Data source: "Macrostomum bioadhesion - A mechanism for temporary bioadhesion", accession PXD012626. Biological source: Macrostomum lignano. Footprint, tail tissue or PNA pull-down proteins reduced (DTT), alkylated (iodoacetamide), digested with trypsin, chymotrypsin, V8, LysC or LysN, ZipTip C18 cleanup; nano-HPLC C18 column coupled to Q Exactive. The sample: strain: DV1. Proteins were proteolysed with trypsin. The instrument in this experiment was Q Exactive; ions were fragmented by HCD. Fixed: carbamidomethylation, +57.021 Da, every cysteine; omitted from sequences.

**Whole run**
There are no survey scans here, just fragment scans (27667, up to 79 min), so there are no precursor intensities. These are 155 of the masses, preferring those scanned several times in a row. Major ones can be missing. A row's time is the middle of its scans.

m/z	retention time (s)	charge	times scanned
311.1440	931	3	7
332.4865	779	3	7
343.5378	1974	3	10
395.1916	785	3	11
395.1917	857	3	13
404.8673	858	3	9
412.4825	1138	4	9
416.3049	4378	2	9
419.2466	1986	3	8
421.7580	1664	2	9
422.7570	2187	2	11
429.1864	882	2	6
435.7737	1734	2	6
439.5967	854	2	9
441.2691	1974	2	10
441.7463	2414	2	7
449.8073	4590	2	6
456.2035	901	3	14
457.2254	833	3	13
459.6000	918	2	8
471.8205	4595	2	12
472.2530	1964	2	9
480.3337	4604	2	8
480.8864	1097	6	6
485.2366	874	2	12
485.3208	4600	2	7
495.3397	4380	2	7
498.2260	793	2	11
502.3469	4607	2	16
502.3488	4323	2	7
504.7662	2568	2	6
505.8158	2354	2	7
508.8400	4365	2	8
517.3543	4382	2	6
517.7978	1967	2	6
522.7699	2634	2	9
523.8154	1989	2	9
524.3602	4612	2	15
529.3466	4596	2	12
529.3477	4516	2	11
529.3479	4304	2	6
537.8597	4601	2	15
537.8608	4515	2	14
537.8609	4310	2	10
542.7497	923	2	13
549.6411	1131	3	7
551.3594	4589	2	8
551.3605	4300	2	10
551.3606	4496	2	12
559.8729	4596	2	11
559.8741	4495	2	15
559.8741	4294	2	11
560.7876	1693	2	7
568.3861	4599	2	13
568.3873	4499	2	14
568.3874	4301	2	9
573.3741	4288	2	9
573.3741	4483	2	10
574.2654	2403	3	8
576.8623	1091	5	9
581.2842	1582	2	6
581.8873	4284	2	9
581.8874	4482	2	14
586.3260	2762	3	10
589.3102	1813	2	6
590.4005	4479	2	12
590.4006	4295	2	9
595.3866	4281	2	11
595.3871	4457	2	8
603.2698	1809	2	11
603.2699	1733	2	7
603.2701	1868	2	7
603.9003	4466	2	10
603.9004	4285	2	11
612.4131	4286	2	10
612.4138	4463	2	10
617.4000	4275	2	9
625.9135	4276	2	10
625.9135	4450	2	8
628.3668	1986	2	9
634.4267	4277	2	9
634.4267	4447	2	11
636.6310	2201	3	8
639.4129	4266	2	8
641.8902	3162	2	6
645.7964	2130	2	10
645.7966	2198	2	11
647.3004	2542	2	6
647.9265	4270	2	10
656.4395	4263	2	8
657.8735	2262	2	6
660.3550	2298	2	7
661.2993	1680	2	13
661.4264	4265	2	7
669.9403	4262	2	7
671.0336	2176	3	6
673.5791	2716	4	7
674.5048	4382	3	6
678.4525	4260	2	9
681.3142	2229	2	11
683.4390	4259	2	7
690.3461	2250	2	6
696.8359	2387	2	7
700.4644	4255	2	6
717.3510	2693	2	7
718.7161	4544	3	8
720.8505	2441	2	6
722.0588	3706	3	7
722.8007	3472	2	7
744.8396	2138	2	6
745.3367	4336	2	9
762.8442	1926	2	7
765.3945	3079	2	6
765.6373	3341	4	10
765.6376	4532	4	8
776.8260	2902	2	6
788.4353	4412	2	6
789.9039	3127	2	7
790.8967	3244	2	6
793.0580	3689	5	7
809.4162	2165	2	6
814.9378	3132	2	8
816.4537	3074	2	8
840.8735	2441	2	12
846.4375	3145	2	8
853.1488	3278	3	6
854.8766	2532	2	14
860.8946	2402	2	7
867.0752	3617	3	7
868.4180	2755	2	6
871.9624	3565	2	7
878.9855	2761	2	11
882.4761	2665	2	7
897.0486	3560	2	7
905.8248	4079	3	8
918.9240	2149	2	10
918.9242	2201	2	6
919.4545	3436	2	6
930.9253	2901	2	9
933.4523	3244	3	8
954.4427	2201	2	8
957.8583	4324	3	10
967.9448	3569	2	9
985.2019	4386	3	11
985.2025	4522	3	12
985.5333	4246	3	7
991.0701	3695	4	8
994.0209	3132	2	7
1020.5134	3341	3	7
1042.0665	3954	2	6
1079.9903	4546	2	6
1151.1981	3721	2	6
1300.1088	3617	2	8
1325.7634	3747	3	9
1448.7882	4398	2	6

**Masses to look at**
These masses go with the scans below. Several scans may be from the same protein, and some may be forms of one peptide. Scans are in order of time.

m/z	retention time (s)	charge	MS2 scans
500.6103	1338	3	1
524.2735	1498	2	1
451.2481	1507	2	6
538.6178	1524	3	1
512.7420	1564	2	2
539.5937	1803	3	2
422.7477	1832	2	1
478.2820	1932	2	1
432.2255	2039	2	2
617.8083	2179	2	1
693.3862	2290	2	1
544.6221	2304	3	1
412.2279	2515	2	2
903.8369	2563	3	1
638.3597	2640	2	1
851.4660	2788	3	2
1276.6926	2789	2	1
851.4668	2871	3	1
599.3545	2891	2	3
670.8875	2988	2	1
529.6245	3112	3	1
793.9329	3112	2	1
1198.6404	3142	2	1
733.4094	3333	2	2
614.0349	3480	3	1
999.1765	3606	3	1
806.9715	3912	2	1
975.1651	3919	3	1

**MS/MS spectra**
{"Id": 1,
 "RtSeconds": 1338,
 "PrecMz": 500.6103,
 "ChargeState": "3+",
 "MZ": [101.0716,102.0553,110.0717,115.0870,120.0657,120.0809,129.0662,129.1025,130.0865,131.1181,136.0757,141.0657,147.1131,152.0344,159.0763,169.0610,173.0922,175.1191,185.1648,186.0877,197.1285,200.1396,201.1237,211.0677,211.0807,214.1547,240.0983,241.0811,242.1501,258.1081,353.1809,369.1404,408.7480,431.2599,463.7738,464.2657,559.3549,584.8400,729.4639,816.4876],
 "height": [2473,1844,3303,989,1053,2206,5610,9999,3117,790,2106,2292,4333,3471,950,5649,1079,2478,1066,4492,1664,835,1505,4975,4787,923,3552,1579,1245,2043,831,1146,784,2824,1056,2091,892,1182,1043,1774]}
Fragment assignments: 147.1131 y1 +K, 431.2599 y4 +GQV, 559.3549 y5 +K, 729.4639 y7 +GL, 816.4876 y8 +S, 408.7480 y8++, 186.0877 b2 +GQ, 129.1025 y1-H2O, 130.0865 y1-NH3, 463.7738 y9-H2O++, 464.2657 y9-NH3++, 584.8400 y11-NH3++, 169.0610 b2-NH3, 101.0716 Imm-Q, 102.0553 Imm-E
Match: GQEQIQSGLKGQVK (prob. 0.90)

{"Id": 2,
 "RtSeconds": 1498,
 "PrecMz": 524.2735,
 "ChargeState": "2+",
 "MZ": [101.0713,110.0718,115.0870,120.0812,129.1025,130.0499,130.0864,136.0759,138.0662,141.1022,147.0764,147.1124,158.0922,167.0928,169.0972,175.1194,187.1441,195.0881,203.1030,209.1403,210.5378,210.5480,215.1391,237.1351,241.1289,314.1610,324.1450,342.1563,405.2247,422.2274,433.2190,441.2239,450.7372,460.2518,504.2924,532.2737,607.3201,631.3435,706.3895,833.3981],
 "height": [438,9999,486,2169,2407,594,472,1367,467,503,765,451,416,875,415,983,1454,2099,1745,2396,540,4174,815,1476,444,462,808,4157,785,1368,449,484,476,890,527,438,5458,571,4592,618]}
Fragment assignments: no ion series assigned
Match: no peptide assigned

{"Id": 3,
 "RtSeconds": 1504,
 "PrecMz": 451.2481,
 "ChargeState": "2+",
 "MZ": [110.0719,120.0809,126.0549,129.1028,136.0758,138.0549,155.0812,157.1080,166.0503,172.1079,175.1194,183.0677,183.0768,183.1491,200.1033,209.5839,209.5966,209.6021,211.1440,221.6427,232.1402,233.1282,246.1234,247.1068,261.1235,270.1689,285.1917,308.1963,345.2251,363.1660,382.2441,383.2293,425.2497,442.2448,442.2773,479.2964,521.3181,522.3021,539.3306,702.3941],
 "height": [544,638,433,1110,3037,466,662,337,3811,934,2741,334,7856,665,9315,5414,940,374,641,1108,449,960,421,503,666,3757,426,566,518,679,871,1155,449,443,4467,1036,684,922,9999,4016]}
Fragment assignments: no ion series assigned
Match: none found

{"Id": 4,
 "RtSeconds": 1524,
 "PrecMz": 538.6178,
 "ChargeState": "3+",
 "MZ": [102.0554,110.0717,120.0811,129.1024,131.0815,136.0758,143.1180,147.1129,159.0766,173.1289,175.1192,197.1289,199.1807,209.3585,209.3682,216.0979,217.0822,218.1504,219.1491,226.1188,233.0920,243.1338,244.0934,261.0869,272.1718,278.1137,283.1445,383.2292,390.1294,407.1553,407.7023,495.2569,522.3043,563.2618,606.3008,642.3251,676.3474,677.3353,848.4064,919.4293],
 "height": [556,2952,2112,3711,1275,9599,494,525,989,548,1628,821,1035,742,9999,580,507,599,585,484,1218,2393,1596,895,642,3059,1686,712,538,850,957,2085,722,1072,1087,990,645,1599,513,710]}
Fragment assignments: no ion series assigned
Match: unidentified

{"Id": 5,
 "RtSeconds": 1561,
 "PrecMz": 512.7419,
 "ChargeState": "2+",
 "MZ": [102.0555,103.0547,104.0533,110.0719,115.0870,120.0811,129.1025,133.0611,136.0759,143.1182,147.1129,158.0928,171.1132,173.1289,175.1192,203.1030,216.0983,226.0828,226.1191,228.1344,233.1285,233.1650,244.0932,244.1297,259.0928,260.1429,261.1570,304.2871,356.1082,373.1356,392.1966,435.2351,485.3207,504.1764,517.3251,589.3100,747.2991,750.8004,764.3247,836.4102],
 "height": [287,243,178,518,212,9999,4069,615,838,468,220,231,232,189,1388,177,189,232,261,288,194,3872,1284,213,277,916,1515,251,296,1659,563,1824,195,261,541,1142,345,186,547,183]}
Fragment assignments: no ion series assigned
Match: no confident match

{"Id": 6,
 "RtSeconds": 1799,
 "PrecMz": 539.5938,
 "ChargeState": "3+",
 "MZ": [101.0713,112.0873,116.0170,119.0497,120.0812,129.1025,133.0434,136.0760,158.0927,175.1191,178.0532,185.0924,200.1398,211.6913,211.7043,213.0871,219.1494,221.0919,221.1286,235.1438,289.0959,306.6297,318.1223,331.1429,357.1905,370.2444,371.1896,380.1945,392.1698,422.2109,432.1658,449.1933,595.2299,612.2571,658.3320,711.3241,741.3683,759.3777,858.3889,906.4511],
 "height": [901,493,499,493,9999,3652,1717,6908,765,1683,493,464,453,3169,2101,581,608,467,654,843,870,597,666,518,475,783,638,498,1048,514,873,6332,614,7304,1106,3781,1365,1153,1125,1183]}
Fragment assignments: no ion series assigned
Match: no confident match

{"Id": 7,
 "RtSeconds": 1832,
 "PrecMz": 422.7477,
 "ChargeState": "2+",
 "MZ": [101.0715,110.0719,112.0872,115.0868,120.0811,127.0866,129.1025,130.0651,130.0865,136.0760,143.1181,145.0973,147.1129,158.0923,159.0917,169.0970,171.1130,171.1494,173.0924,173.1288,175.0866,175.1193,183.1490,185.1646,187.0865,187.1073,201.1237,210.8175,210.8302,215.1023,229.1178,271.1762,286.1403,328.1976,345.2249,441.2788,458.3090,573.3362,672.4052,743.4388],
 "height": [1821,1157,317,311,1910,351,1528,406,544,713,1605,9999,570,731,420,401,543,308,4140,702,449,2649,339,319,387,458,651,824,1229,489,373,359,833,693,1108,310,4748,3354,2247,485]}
Fragment assignments: 175.1193 y1 +R, 345.2249 y3 +GL, 458.3090 y4 +L, 573.3362 y5 +D, 672.4052 y6 +V, 743.4388 y7 +A, 173.0924 b2 +TA, 158.0923 y1-NH3, 271.1762 y2-NH3, 328.1976 y3-NH3, 441.2788 y4-NH3, 145.0973 a2, 143.1181 internal AV-CO, 171.1130 internal AV, 187.1073 internal VD-CO, 201.1237 internal DL-CO, 215.1023 internal VD, 229.1178 internal DL, 286.1403 internal AVD, 112.0872 Imm-R-NH3
Match: TAVDLGLR (prob. 0.99)

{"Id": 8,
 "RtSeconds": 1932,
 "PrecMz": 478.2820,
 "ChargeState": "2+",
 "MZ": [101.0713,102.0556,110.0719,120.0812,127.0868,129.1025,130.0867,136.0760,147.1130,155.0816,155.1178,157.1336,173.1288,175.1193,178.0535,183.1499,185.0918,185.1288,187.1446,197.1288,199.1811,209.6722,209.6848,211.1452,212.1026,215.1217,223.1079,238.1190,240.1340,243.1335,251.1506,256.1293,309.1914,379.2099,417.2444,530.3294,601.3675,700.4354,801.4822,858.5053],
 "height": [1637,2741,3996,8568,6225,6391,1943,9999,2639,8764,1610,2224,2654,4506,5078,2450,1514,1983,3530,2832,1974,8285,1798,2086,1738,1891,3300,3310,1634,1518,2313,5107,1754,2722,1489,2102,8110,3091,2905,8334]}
Fragment assignments: no ion series assigned
Match: no peptide assigned

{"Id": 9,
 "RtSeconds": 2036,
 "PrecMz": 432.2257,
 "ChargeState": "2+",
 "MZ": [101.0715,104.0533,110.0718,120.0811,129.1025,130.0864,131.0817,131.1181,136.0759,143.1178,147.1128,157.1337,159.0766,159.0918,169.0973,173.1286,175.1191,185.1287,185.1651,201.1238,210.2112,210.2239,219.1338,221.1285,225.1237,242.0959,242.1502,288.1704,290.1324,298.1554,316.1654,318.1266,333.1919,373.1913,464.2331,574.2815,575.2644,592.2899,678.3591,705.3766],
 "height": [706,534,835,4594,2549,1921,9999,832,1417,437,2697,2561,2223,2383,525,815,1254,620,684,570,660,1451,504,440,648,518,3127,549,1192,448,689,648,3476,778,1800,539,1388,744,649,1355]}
Fragment assignments: 147.1128 y1 +K, 333.1919 y2 +W, 464.2331 y3 +M, 592.2899 y4 +Q, 705.3766 y5 +L, 159.0766 b2 +SA, 129.1025 y1-H2O, 130.0864 y1-NH3, 316.1654 y2-NH3, 574.2815 y4-H2O, 575.2644 y4-NH3, 131.0817 a2, 157.1337 internal AL-CO, 185.1287 internal AL, 242.1502 internal LQ, 290.1324 internal MW-CO, 318.1266 internal MW, 373.1913 internal LQM, 101.0715 Imm-Q, 104.0533 Imm-M, 159.0918 Imm-W
Match: SALQMWK (prob. 0.99)

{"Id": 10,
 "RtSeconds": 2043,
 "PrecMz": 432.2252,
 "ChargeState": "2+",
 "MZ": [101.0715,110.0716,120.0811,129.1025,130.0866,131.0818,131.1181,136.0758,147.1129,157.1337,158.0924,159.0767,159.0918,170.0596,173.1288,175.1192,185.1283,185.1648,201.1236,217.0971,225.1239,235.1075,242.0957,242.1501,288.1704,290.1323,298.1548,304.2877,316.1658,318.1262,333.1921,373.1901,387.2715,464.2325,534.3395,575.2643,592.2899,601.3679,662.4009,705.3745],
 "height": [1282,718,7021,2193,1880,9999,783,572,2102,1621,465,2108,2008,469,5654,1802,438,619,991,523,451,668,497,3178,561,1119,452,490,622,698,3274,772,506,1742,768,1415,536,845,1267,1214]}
Same precursor as scan 9 and at about the same time. Recurring here: that scan's b2, y1, y2, y3, y4 and y5.
Fragment assignments: 147.1129 y1 +K, 333.1921 y2 +W, 464.2325 y3 +M, 592.2899 y4 +Q, 705.3745 y5 +L, 159.0767 b2 +SA, 129.1025 y1-H2O, 130.0866 y1-NH3, 316.1658 y2-NH3, 575.2643 y4-NH3, 131.0818 a2, 157.1337 internal AL-CO, 185.1283 internal AL, 242.1501 internal LQ, 290.1323 internal MW-CO, 318.1262 internal MW, 373.1901 internal LQM, 101.0715 Imm-Q, 159.0918 Imm-W
Match: SALQMWK (prob. 0.99)

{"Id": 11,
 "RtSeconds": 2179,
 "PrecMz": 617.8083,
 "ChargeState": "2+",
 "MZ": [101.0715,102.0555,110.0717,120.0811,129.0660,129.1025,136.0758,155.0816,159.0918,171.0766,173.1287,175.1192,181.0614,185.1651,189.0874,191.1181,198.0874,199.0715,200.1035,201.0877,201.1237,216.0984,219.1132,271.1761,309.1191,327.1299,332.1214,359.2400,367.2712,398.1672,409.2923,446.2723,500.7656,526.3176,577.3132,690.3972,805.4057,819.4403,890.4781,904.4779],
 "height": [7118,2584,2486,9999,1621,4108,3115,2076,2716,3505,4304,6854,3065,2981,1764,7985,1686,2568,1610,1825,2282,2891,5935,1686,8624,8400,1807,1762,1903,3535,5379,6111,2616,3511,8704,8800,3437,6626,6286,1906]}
Fragment assignments: 175.1192 y1 +R, 359.2400 y3 +AL, 446.2723 y4 +S, 577.3132 y5 +M, 690.3972 y6 +L, 819.4403 y7 +E, 890.4781 y8 +A, 271.1761 y2-NH3, 500.7656 y9-H2O++, 199.0715 b2-H2O, 327.1299 b3-H2O, 398.1672 b4-H2O, 102.0555 a1, 189.0874 a2, 198.0874 internal SQ-H2O, 200.1035 internal QA, 201.0877 internal AE, 216.0984 internal SQ, 101.0715 Imm-Q
Match: ESQAELMSALR (prob. 0.99)

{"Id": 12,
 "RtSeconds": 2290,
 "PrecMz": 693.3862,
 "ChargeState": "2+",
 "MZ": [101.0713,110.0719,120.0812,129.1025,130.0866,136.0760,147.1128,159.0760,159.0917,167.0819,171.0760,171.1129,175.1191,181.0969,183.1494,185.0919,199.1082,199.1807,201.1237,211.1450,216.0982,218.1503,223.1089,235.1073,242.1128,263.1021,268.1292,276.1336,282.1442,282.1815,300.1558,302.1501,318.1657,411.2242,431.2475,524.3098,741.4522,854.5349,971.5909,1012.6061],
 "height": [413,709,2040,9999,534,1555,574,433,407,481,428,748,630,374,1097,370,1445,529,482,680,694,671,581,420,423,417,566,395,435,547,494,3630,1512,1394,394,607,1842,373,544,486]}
Fragment assignments: 147.1128 y1 +K, 218.1503 y2 +A, 741.4522 y7, 854.5349 y8 +L, 1012.6061 y10 +SA, 159.0760 b2 +AS, 129.1025 y1-H2O, 130.0866 y1-NH3, 201.1237 y2-NH3
Match: ASNTSALPIAEIAK (prob. 0.90)

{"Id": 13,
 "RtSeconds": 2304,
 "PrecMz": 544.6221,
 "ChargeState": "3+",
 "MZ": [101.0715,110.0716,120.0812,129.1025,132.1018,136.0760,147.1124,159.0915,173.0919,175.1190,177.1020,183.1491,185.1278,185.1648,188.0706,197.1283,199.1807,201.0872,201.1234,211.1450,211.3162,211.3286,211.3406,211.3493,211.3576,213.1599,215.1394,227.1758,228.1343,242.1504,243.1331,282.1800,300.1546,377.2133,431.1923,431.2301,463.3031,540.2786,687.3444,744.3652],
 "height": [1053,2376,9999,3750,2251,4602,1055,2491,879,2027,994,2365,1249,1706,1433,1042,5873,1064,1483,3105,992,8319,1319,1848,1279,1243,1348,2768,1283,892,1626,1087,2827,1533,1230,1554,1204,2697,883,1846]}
Fragment assignments: 175.1190 y1 +R, 377.2133 y3 +TT, 540.2786 y4 +Y, 687.3444 y5 +F, 744.3652 y6 +G, 213.1599 b2 +LV, 463.3031 b4 +IH, 185.1648 a2, 110.0716 Imm-H, 120.0812 Imm-F, 136.0760 Imm-Y
Match: LVIHVGDGPGFYTTR (prob. 0.99)

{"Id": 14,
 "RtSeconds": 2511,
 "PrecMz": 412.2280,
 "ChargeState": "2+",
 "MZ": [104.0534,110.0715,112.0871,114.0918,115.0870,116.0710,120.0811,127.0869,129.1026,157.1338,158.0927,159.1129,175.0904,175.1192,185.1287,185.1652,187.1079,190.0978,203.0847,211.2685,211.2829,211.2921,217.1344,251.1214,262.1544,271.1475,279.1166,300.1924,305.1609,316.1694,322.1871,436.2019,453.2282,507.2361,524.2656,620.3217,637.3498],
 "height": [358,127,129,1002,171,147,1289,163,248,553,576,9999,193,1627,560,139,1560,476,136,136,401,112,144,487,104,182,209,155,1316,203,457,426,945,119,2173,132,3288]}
Fragment assignments: 175.1192 y1 +R, 322.1871 y2 +F, 453.2282 y3 +M, 524.2656 y4 +A, 637.3498 y5 +L, 187.1079 b2 +SV, 300.1924 b3 +L, 158.0927 y1-NH3, 305.1609 y2-NH3, 436.2019 y3-NH3, 507.2361 y4-NH3, 620.3217 y5-NH3, 159.1129 a2, 157.1338 internal LA-CO, 175.0904 internal AM-CO, 185.1287 internal LA, 203.0847 internal AM, 251.1214 internal MF-CO, 279.1166 internal MF, 316.1694 internal LAM, 104.0534 Imm-M, 112.0871 Imm-R-NH3, 120.0811 Imm-F
Match: SVLAMFR (prob. 0.98)

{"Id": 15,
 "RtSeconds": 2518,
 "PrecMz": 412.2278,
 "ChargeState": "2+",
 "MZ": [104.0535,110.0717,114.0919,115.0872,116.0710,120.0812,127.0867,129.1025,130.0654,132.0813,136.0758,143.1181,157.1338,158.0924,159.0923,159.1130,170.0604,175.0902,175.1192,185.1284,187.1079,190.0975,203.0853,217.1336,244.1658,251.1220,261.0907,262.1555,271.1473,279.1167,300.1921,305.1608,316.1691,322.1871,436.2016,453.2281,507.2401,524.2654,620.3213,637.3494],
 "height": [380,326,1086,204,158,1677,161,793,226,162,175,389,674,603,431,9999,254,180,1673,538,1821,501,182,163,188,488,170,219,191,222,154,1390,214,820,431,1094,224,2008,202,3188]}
Same precursor as scan 14 and at about the same time. Shared peaks include scan 14's b2, b3, y1, y2, y3, y4 and y5.
Fragment assignments: 175.1192 y1 +R, 322.1871 y2 +F, 453.2281 y3 +M, 524.2654 y4 +A, 637.3494 y5 +L, 187.1079 b2 +SV, 300.1921 b3 +L, 158.0924 y1-NH3, 305.1608 y2-NH3, 436.2016 y3-NH3, 507.2401 y4-NH3, 620.3213 y5-NH3, 159.1130 a2, 157.1338 internal LA-CO, 175.0902 internal AM-CO, 185.1284 internal LA, 203.0853 internal AM, 251.1220 internal MF-CO, 279.1167 internal MF, 316.1691 internal LAM, 104.0535 Imm-M, 120.0812 Imm-F
Match: SVLAMFR (prob. 0.99)

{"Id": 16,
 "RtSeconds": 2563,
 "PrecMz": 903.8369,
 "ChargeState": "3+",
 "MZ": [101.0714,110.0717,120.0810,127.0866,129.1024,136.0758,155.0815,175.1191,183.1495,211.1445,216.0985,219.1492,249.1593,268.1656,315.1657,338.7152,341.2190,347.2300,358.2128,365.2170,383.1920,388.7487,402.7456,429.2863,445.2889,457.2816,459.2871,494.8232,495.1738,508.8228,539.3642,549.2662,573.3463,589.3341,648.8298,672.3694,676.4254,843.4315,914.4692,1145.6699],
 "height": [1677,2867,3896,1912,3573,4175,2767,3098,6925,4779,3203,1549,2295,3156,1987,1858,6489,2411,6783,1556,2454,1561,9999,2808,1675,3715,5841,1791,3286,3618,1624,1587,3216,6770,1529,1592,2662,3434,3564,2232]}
Fragment assignments: 175.1191 y1 +R, 843.4315 y7, 914.4692 y8 +A, 648.8298 y12++, 539.3642 b5, 676.4254 b6 +H, 338.7152 b6++, 402.7456 b7++ +Q, 459.2871 b8++ +L, 508.8228 b9++ +V, 1145.6699 b10 +E, 573.3463 b10++, 127.0866 b2-NH3++, 268.1656 internal PLG, 341.2190 internal QLV, 365.2170 internal PLGP, 383.1920 internal PGLD, 101.0714 Imm-Q, 110.0717 Imm-H
Match: RIGLVHQLVEPLGPGLDAPENNTLR isolated at M+1 (prob. 0.90)

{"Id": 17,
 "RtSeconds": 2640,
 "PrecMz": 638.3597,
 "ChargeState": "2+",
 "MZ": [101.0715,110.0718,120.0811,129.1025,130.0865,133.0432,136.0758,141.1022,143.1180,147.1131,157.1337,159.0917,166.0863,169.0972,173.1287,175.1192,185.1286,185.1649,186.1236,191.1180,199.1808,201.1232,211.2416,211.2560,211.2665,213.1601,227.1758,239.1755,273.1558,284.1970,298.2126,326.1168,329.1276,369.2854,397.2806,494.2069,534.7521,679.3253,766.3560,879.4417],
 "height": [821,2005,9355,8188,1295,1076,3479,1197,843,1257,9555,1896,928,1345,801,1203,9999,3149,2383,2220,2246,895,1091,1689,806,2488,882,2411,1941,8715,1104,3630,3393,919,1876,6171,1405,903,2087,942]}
Fragment assignments: 166.0863 y1 +F, 326.1168 y2 +C, 494.2069 y4 +PA, 679.3253 y6 +GK, 766.3560 y7 +S, 879.4417 y8 +I, 185.1286 b2 +AL, 284.1970 b3 +V, 397.2806 b4 +L, 157.1337 a2, 369.2854 a4, 141.1022 internal PA-CO, 169.0972 internal PA, 173.1287 internal IS-CO, 185.1649 internal LV-CO, 186.1236 internal GK, 199.1808 internal LI-CO, 201.1232 internal IS, 213.1601 internal LV, 227.1758 internal LI, 273.1558 internal SGK, 329.1276 internal PAC, 120.0811 Imm-F, 133.0432 Imm-C(cam)
Match: ALVLISGKPACF (prob. 0.99)

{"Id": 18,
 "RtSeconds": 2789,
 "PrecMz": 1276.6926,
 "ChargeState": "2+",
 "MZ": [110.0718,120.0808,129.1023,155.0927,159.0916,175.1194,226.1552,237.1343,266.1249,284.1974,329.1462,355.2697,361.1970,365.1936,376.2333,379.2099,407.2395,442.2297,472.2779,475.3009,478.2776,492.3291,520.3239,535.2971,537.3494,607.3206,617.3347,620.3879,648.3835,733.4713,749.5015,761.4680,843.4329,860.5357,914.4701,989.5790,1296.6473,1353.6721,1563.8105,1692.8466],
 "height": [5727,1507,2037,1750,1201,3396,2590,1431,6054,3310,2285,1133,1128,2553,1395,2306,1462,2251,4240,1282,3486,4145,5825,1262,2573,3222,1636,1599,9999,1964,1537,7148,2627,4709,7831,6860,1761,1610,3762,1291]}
Fragment assignments: 175.1194 y1 +R, 617.3347 y5, 843.4329 y7 +PE, 914.4701 y8 +A, 1296.6473 y12, 1353.6721 y13 +G, 1563.8105 y15 +PL, 1692.8466 y16 +E, 284.1974 b3 +IGL, 520.3239 b5 +VH, 648.3835 b6 +Q, 761.4680 b7 +L, 860.5357 b8 +V, 989.5790 b9 +E, 492.3291 a5, 620.3879 a6, 733.4713 a7, 237.1343 internal VH, 266.1249 internal HQ, 365.1936 internal VHQ, 379.2099 internal HQL, 407.2395 internal GLVH, 478.2776 internal LVHQ, 110.0718 Imm-H
Match: IGLVHQLVEPLGPGLDAPENNTLR (prob. 0.99)

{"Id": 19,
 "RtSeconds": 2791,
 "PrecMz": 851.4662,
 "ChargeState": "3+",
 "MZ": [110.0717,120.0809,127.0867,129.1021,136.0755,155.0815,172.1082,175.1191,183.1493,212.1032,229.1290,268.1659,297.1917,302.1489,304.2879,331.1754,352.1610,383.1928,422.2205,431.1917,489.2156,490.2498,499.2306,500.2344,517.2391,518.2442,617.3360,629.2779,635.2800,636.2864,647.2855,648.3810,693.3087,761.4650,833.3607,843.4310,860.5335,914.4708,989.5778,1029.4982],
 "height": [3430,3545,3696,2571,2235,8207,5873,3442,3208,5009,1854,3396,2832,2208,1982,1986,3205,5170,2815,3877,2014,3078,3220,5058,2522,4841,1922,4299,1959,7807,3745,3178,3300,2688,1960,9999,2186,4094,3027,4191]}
Same neutral mass as scan 18, at another charge and at about the same time. Recurring here: scan 18's b6, b7, b8, b9, y1, y5, y7 and y8.
Fragment assignments: 175.1191 y1 +R, 617.3360 y5, 843.4310 y7 +PE, 422.2205 y7++, 914.4708 y8 +A, 1029.4982 y9 +D, 648.3810 b6, 761.4650 b7 +L, 860.5335 b8 +V, 989.5778 b9 +E, 212.1032 internal GPG, 268.1659 internal PLG, 383.1928 internal PGLD, 110.0717 Imm-H
Match: IGLVHQLVEPLGPGLDAPENNTLR (prob. 0.90)

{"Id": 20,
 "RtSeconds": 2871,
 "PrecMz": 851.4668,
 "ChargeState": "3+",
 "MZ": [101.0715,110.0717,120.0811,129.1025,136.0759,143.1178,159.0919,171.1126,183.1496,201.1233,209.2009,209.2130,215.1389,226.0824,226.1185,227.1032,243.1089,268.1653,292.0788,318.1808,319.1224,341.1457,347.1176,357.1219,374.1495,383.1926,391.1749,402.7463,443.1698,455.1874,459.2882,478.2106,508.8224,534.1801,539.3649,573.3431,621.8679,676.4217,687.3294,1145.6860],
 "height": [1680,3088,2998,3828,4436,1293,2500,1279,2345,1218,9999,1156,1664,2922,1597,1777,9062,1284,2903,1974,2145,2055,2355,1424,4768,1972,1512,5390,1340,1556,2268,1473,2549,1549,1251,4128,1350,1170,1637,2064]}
Fragment assignments: 687.3294 y6, 539.3649 b5, 676.4217 b6 +H, 402.7463 b7++ +Q, 459.2882 b8++ +L, 508.8224 b9++ +V, 1145.6860 b10 +E, 573.3431 b10++, 621.8679 b11++ +P, 215.1389 y2-H2O, 268.1653 internal PLG, 341.1457 internal PEN, 383.1926 internal PGLD, 455.1874 internal PENN, 101.0715 Imm-Q, 110.0717 Imm-H
Match: RIGLVHQLVEPLGPGLDAPENNTL (prob. 0.90)

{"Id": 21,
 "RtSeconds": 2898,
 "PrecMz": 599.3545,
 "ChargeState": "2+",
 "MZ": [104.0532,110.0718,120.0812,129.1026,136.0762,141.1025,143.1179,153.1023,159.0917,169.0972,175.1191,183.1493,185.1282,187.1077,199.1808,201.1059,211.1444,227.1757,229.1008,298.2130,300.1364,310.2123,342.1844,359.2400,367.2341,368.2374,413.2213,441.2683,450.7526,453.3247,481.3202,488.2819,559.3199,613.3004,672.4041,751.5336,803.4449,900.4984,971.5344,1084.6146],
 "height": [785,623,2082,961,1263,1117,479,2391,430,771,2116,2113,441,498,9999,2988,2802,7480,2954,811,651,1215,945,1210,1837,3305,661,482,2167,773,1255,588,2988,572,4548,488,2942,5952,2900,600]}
Fragment assignments: 175.1191 y1 +R, 359.2400 y3 +AI, 488.2819 y4 +E, 559.3199 y5 +A, 672.4041 y6 +L, 803.4449 y7 +M, 900.4984 y8 +P, 450.7526 y8++, 971.5344 y9 +A, 1084.6146 y10 +L, 227.1757 b2 +IL, 298.2130 b3 +A, 199.1808 a2, 141.1025 internal AP-CO, 169.0972 internal AP, 185.1282 internal LA, 201.1059 internal PM-CO, 229.1008 internal PM, 300.1364 internal APM, 342.1844 internal PML, 413.2213 internal LAPM, 613.3004 internal PMLAEA, 104.0532 Imm-M
Match: ILAPMLAEAIR (prob. 0.99)

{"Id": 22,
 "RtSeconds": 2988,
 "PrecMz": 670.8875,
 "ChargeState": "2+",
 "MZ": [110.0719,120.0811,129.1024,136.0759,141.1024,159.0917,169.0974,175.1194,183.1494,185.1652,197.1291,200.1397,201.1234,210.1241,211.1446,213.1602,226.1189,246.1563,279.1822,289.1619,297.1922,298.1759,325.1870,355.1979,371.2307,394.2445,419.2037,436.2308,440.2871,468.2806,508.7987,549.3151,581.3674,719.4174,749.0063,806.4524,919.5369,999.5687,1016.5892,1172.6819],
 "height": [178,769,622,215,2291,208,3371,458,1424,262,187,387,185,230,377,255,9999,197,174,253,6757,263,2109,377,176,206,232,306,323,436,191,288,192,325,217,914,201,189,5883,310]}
Fragment assignments: no ion series assigned
Match: unidentified

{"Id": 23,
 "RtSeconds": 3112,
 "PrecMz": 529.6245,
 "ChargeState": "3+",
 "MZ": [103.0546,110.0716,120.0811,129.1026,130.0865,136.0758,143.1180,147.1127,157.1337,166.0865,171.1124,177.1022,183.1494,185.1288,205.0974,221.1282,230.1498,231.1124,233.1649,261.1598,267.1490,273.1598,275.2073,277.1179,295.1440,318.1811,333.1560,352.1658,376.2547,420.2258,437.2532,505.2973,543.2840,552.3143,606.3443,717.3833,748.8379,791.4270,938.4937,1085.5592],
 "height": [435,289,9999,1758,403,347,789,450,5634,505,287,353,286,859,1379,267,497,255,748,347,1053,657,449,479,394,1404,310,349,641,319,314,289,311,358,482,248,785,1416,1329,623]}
Fragment assignments: 147.1127 y1 +K, 275.2073 y2 +K, 376.2547 y3 +T, 505.2973 y4 +E, 606.3443 y5 +T, 791.4270 y7 +GQ, 938.4937 y8 +F, 1085.5592 y9 +F, 543.2840 y9++, 185.1288 b2 +AL, 129.1026 y1-H2O, 130.0865 y1-NH3, 717.3833 y6-NH3, 157.1337 a2, 143.1180 internal GL-CO, 171.1124 internal GL, 177.1022 internal FG-CO, 205.0974 internal FG, 230.1498 internal TK, 233.1649 internal LF-CO, 261.1598 internal LF, 267.1490 internal FF-CO, 295.1440 internal FF, 318.1811 internal LFG, 333.1560 internal FGQ, 352.1658 internal FFG, 120.0811 Imm-F
Match: ALFGLFFGQTETKK (prob. 0.99)

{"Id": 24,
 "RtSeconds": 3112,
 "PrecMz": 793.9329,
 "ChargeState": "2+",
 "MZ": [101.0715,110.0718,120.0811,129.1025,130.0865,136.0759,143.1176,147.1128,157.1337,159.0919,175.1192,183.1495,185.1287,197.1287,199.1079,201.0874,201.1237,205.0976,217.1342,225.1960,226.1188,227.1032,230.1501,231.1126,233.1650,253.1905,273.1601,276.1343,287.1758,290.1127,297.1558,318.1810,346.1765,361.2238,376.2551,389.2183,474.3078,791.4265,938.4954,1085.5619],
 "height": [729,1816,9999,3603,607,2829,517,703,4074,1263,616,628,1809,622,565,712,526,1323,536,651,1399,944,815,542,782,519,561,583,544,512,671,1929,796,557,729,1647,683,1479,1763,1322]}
The same neutral mass as scan 23, in a different charge state and at about the same time. Shared peaks include scan 23's b2, y1, y3, y7, y8 and y9.
Fragment assignments: 147.1128 y1 +K, 376.2551 y3 +TK, 791.4265 y7, 938.4954 y8 +F, 1085.5619 y9 +F, 185.1287 b2 +AL, 389.2183 b4 +FG, 129.1025 y1-H2O, 130.0865 y1-NH3, 157.1337 a2, 361.2238 a4, 205.0976 internal FG, 230.1501 internal TK, 318.1810 internal LFG, 101.0715 Imm-Q, 120.0811 Imm-F
Match: ALFGLFFGQTETKK (prob. 0.99)

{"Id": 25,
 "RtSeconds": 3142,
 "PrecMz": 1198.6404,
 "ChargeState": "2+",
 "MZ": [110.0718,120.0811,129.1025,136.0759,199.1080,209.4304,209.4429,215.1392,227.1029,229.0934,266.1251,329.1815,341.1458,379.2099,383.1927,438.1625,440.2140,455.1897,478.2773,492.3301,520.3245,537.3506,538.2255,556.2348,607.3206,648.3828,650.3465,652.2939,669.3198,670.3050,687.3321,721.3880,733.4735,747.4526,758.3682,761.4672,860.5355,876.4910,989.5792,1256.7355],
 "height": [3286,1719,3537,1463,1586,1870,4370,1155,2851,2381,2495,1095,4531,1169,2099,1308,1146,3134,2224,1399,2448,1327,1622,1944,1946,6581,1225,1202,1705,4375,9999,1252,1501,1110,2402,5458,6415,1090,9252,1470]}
Relative to scan 18, the neutral mass is about 156.10 Da lighter. Recurring here: that scan's b5, b6, b7, b8 and b9. Shifted by that mass: that scan's y7 to 687.3321 (y6 here), y8 to 758.3682 (y7 here).
Fragment assignments: 687.3321 y6, 758.3682 y7 +A, 520.3245 b5, 648.3828 b6 +Q, 761.4672 b7 +L, 860.5355 b8 +V, 989.5792 b9 +E, 1256.7355 b12 +PLG, 215.1392 y2-H2O, 329.1815 y3-H2O, 669.3198 y6-H2O, 670.3050 y6-NH3, 492.3301 a5, 733.4735 a7, 199.1080 internal EP-CO, 227.1029 internal EP, 229.0934 internal NN, 266.1251 internal HQ, 341.1458 internal PEN, 379.2099 internal HQL, 383.1927 internal PGLD, 455.1897 internal PENN, 478.2773 internal LVHQ, 556.2348 internal PENNT, 110.0718 Imm-H
Match: IGLVHQLVEPLGPGLDAPENNTL (prob. 0.90)

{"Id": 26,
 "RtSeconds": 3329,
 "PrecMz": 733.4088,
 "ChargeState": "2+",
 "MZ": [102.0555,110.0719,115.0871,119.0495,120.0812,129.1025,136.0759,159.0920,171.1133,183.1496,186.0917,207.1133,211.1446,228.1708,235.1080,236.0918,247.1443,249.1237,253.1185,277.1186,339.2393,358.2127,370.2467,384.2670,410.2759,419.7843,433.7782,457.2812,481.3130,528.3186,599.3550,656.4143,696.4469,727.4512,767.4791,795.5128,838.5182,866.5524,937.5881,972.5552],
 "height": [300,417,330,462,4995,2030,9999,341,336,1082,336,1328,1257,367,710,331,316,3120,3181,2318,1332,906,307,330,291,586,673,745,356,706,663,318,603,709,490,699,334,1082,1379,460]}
Fragment assignments: 253.1185 y2 +YA, 277.1186 b2 +FE, 972.5552 b8, 235.1080 y2-H2O, 249.1237 a2, 171.1133 internal VA, 183.1496 internal PL-CO, 211.1446 internal PL, 247.1443 internal FV, 339.2393 internal PLK, 358.2127 internal PLF, 457.2812 internal PLFV, 528.3186 internal PLFVA, 599.3550 internal PLFVAA, 696.4469 internal PLKPLF, 102.0555 Imm-E, 120.0812 Imm-F, 136.0759 Imm-Y
Match: FEPLKPLFVAAYA (prob. 0.45)

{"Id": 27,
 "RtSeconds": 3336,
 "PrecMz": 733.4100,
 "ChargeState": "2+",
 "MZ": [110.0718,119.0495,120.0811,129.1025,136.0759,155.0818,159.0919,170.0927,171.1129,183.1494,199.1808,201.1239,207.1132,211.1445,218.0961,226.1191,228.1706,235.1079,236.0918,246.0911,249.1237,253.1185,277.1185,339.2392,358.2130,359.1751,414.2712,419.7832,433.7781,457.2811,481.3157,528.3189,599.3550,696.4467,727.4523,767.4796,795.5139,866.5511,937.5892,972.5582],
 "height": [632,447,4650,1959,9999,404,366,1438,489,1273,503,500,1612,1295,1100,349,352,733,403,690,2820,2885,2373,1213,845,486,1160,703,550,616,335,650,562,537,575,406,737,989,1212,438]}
Fragment assignments: 253.1185 y2 +YA, 277.1185 b2 +FE, 972.5582 b8, 235.1079 y2-H2O, 249.1237 a2, 171.1129 internal VA, 183.1494 internal PL-CO, 211.1445 internal PL, 339.2392 internal PLK, 358.2130 internal PLF, 457.2811 internal PLFV, 528.3189 internal PLFVA, 599.3550 internal PLFVAA, 696.4467 internal PLKPLF, 120.0811 Imm-F, 136.0759 Imm-Y
Match: FEPLKPLFVAAYA (prob. 0.45)

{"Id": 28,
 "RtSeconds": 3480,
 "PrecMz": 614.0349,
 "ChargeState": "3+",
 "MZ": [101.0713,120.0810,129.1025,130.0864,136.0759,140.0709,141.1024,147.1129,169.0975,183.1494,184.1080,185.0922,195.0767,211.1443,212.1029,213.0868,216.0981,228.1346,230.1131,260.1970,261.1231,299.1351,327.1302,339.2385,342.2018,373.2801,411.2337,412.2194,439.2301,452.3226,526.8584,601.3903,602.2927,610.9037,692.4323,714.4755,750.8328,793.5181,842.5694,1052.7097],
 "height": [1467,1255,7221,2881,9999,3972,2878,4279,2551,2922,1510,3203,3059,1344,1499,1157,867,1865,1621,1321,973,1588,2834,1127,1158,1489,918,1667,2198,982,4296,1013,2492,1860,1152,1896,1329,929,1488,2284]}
Fragment assignments: 147.1129 y1 +K, 260.1970 y2 +L, 373.2801 y3 +L, 601.3903 y5 +ID, 714.4755 y6 +I, 842.5694 y7 +K, 1052.7097 y9 +PL, 526.8584 y9++, 610.9037 y11++ +PA, 692.4323 y12++ +Y, 230.1131 b2 +QT, 129.1025 y1-H2O, 130.0864 y1-NH3, 212.1029 b2-H2O, 213.0868 b2-NH3, 327.1302 b4-NH3, 439.2301 b5-H2O, 602.2927 b6-H2O, 101.0713 a1, 141.1024 internal PA-CO, 169.0975 internal PA, 183.1494 internal PL-CO, 211.1443 internal PL, 216.0981 internal TGG, 228.1346 internal GGL, 261.1231 internal YP, 339.2385 internal PLK, 342.2018 internal IID, 452.3226 internal PLKI, 136.0759 Imm-Y
Match: QTGGLYPAPLKIIDLLK (prob. 0.99)

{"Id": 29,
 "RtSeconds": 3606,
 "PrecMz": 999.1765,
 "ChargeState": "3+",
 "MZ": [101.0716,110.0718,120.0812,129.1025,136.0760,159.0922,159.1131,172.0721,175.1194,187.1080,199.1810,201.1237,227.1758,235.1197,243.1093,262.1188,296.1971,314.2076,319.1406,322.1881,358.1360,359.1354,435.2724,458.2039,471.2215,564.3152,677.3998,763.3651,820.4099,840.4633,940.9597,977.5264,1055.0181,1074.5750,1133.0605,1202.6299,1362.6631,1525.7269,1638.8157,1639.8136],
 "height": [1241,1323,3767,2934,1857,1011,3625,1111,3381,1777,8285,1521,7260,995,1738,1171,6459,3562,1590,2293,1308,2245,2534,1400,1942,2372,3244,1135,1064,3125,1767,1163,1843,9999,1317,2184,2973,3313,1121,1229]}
Fragment assignments: 175.1194 y1 +R, 322.1881 y2 +F, 435.2724 y3 +I, 564.3152 y4 +E, 677.3998 y5 +L, 840.4633 y6 +Y, 977.5264 y7 +H, 1074.5750 y8 +P, 1202.6299 y9 +Q, 1362.6631 y10 +C, 1525.7269 y11 +Y, 763.3651 y11++, 1638.8157 y12 +L, 940.9597 y14++ +NQ, 1055.0181 y16++ +LD, 1133.0605 y18++ +GV, 227.1758 b2 +LL, 314.2076 b3 +S, 296.1971 b3-H2O, 199.1810 a2, 159.1131 internal SV-CO, 172.0721 internal GN, 187.1080 internal SV, 201.1237 internal LS, 235.1197 internal PH, 243.1093 internal NQ, 262.1188 internal NF, 319.1406 internal GNF, 358.1360 internal DNQ, 471.2215 internal LDNQ, 101.0716 Imm-Q, 110.0718 Imm-H, 120.0812 Imm-F, 136.0760 Imm-Y, 1639.8136 y12 M+1
Match: LLSVGNFGVLDNQLYCQPHYLEIFR (prob. 0.99)

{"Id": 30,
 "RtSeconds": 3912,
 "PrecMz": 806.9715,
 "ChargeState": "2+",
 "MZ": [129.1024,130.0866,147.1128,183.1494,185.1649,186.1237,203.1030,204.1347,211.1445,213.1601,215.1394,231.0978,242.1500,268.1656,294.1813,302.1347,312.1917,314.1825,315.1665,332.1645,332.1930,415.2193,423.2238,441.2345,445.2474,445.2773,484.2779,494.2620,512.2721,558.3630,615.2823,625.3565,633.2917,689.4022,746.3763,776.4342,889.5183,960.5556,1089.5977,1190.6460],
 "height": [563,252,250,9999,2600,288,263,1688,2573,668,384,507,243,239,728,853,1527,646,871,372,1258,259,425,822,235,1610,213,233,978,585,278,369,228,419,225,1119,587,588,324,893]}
Fragment assignments: 147.1128 y1 +K, 204.1347 y2 +G, 332.1930 y3 +Q, 445.2773 y4 +L, 558.3630 y5 +I, 689.4022 y6 +M, 776.4342 y7 +S, 889.5183 y8 +L, 960.5556 y9 +A, 1089.5977 y10 +E, 1190.6460 y11 +T, 213.1601 b2 +LV, 129.1024 y1-H2O, 130.0866 y1-NH3, 186.1237 y2-H2O, 314.1825 y3-H2O, 315.1665 y3-NH3, 185.1649 a2, 294.1813 internal PIT-H2O, 302.1347 internal TEA, 312.1917 internal PIT, 332.1645 internal LSM, 415.2193 internal ITEA, 441.2345 internal PITE, 445.2474 internal LSMI, 512.2721 internal PITEA, 625.3565 internal PITEAL
Match: LVPITEALSMILQGK (prob. 0.99)

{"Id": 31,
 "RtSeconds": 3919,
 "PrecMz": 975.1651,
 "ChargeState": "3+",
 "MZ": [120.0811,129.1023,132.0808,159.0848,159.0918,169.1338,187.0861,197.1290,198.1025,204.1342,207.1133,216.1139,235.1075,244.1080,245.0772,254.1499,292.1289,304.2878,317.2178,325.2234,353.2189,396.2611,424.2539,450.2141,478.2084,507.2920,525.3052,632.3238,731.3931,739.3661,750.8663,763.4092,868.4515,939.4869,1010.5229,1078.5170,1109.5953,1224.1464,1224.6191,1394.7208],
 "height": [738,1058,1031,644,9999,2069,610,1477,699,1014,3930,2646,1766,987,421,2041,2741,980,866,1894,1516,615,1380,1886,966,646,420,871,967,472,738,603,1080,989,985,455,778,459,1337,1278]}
Fragment assignments: 204.1342 y2 +GK, 317.2178 y3 +L, 632.3238 y6 +AED, 731.3931 y7 +V, 868.4515 y8 +H, 939.4869 y9 +A, 1010.5229 y10 +A, 1109.5953 y11 +V, 1224.6191 y12 +D, 1394.7208 y14 +GI, 235.1075 b2 +SF, 292.1289 b3 +G, 478.2084 b4 +W, 129.1023 y1-H2O, 207.1133 a2, 450.2141 a4, 169.1338 internal PV-CO, 197.1290 internal PV, 216.1139 internal GW-CO, 244.1080 internal GW, 245.0772 internal DE, 254.1499 internal PVG, 353.2189 internal PVGV, 424.2539 internal PVGVA, 525.3052 internal PVGVAT, 120.0811 Imm-F, 159.0918 Imm-W
Match: SFGWPVGVATLADEVGIDVAAHVAEDLGK (prob. 0.90)

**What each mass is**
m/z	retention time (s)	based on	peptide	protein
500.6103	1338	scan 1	GQEQIQSGLKGQVK	Trifunctional enzyme subunit alpha, mitochondrial (A0A1I8JDX9)
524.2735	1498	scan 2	unknown	-
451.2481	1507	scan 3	unknown	-
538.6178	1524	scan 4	unknown	-
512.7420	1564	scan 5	unknown	-
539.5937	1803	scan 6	unknown	-
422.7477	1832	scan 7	TAVDLGLR	Trifunctional enzyme subunit alpha, mitochondrial (A0A1I8JDX9)
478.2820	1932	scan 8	unknown	-
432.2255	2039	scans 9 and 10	SALQMWK	LIM zinc-binding domain-containing protein (A0A1I8J357)
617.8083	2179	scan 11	ESQAELMSALR	Trifunctional enzyme subunit alpha, mitochondrial (A0A1I8JDX9)
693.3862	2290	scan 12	ASNTSALPIAEIAK	Trifunctional enzyme subunit alpha, mitochondrial (A0A1I8JDX9)
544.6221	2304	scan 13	LVIHVGDGPGFYTTR	Trifunctional enzyme subunit alpha, mitochondrial (A0A1I8JDX9)
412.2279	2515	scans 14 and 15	SVLAMFR	LIM zinc-binding domain-containing protein (A0A1I8J357)
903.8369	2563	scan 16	RIGLVHQLVEPLGPGLDAPENNTLR isolated at M+1	Trifunctional enzyme subunit alpha, mitochondrial (A0A1I8JDX9)
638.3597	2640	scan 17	ALVLISGKPACF	Trifunctional enzyme subunit alpha, mitochondrial (A0A1I8JDX9)
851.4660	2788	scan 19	IGLVHQLVEPLGPGLDAPENNTLR	Trifunctional enzyme subunit alpha, mitochondrial (A0A1I8JDX9)
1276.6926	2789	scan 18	IGLVHQLVEPLGPGLDAPENNTLR	Trifunctional enzyme subunit alpha, mitochondrial (A0A1I8JDX9)
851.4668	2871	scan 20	RIGLVHQLVEPLGPGLDAPENNTL	Trifunctional enzyme subunit alpha, mitochondrial (A0A1I8JDX9)
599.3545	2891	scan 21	ILAPMLAEAIR	Trifunctional enzyme subunit alpha, mitochondrial (A0A1I8JDX9)
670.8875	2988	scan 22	unknown	-
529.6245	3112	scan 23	ALFGLFFGQTETKK	Trifunctional enzyme subunit alpha, mitochondrial (A0A1I8JDX9)
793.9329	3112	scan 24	ALFGLFFGQTETKK	Trifunctional enzyme subunit alpha, mitochondrial (A0A1I8JDX9)
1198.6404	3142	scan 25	IGLVHQLVEPLGPGLDAPENNTL	Trifunctional enzyme subunit alpha, mitochondrial (A0A1I8JDX9)
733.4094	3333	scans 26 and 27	FEPLKPLFVAAYA (only a guess)	Coatomer subunit alpha (A0A1I8HK72), if the peptide is right
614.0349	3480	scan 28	QTGGLYPAPLKIIDLLK	Trifunctional enzyme subunit alpha, mitochondrial (A0A1I8JDX9)
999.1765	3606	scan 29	LLSVGNFGVLDNQLYCQPHYLEIFR	LIM zinc-binding domain-containing protein (A0A1I8J357)
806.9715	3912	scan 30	LVPITEALSMILQGK	Trifunctional enzyme subunit alpha, mitochondrial (A0A1I8JDX9)
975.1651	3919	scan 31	SFGWPVGVATLADEVGIDVAAHVAEDLGK	Trifunctional enzyme subunit alpha, mitochondrial (A0A1I8JDX9)

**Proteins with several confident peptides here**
- Scans 1, 7, 11, 12, 13, 16, 17, 18, 19, 20, 21, 23, 24, 25, 28, 30 and 31: 15 peptides of Trifunctional enzyme subunit alpha, mitochondrial (A0A1I8JDX9). These scans cover residues 71-81, 91-102, 195-209, 218-242, 299-315, 346-359, 408-421, 481-494, 532-539, 544-569 and 586-614 of its 774 residues.
- Scans 9, 10, 14, 15 and 29: 3 peptides of LIM zinc-binding domain-containing protein (A0A1I8J357). These scans cover residues 315-339, 494-500 and 715-721 of its 827 residues.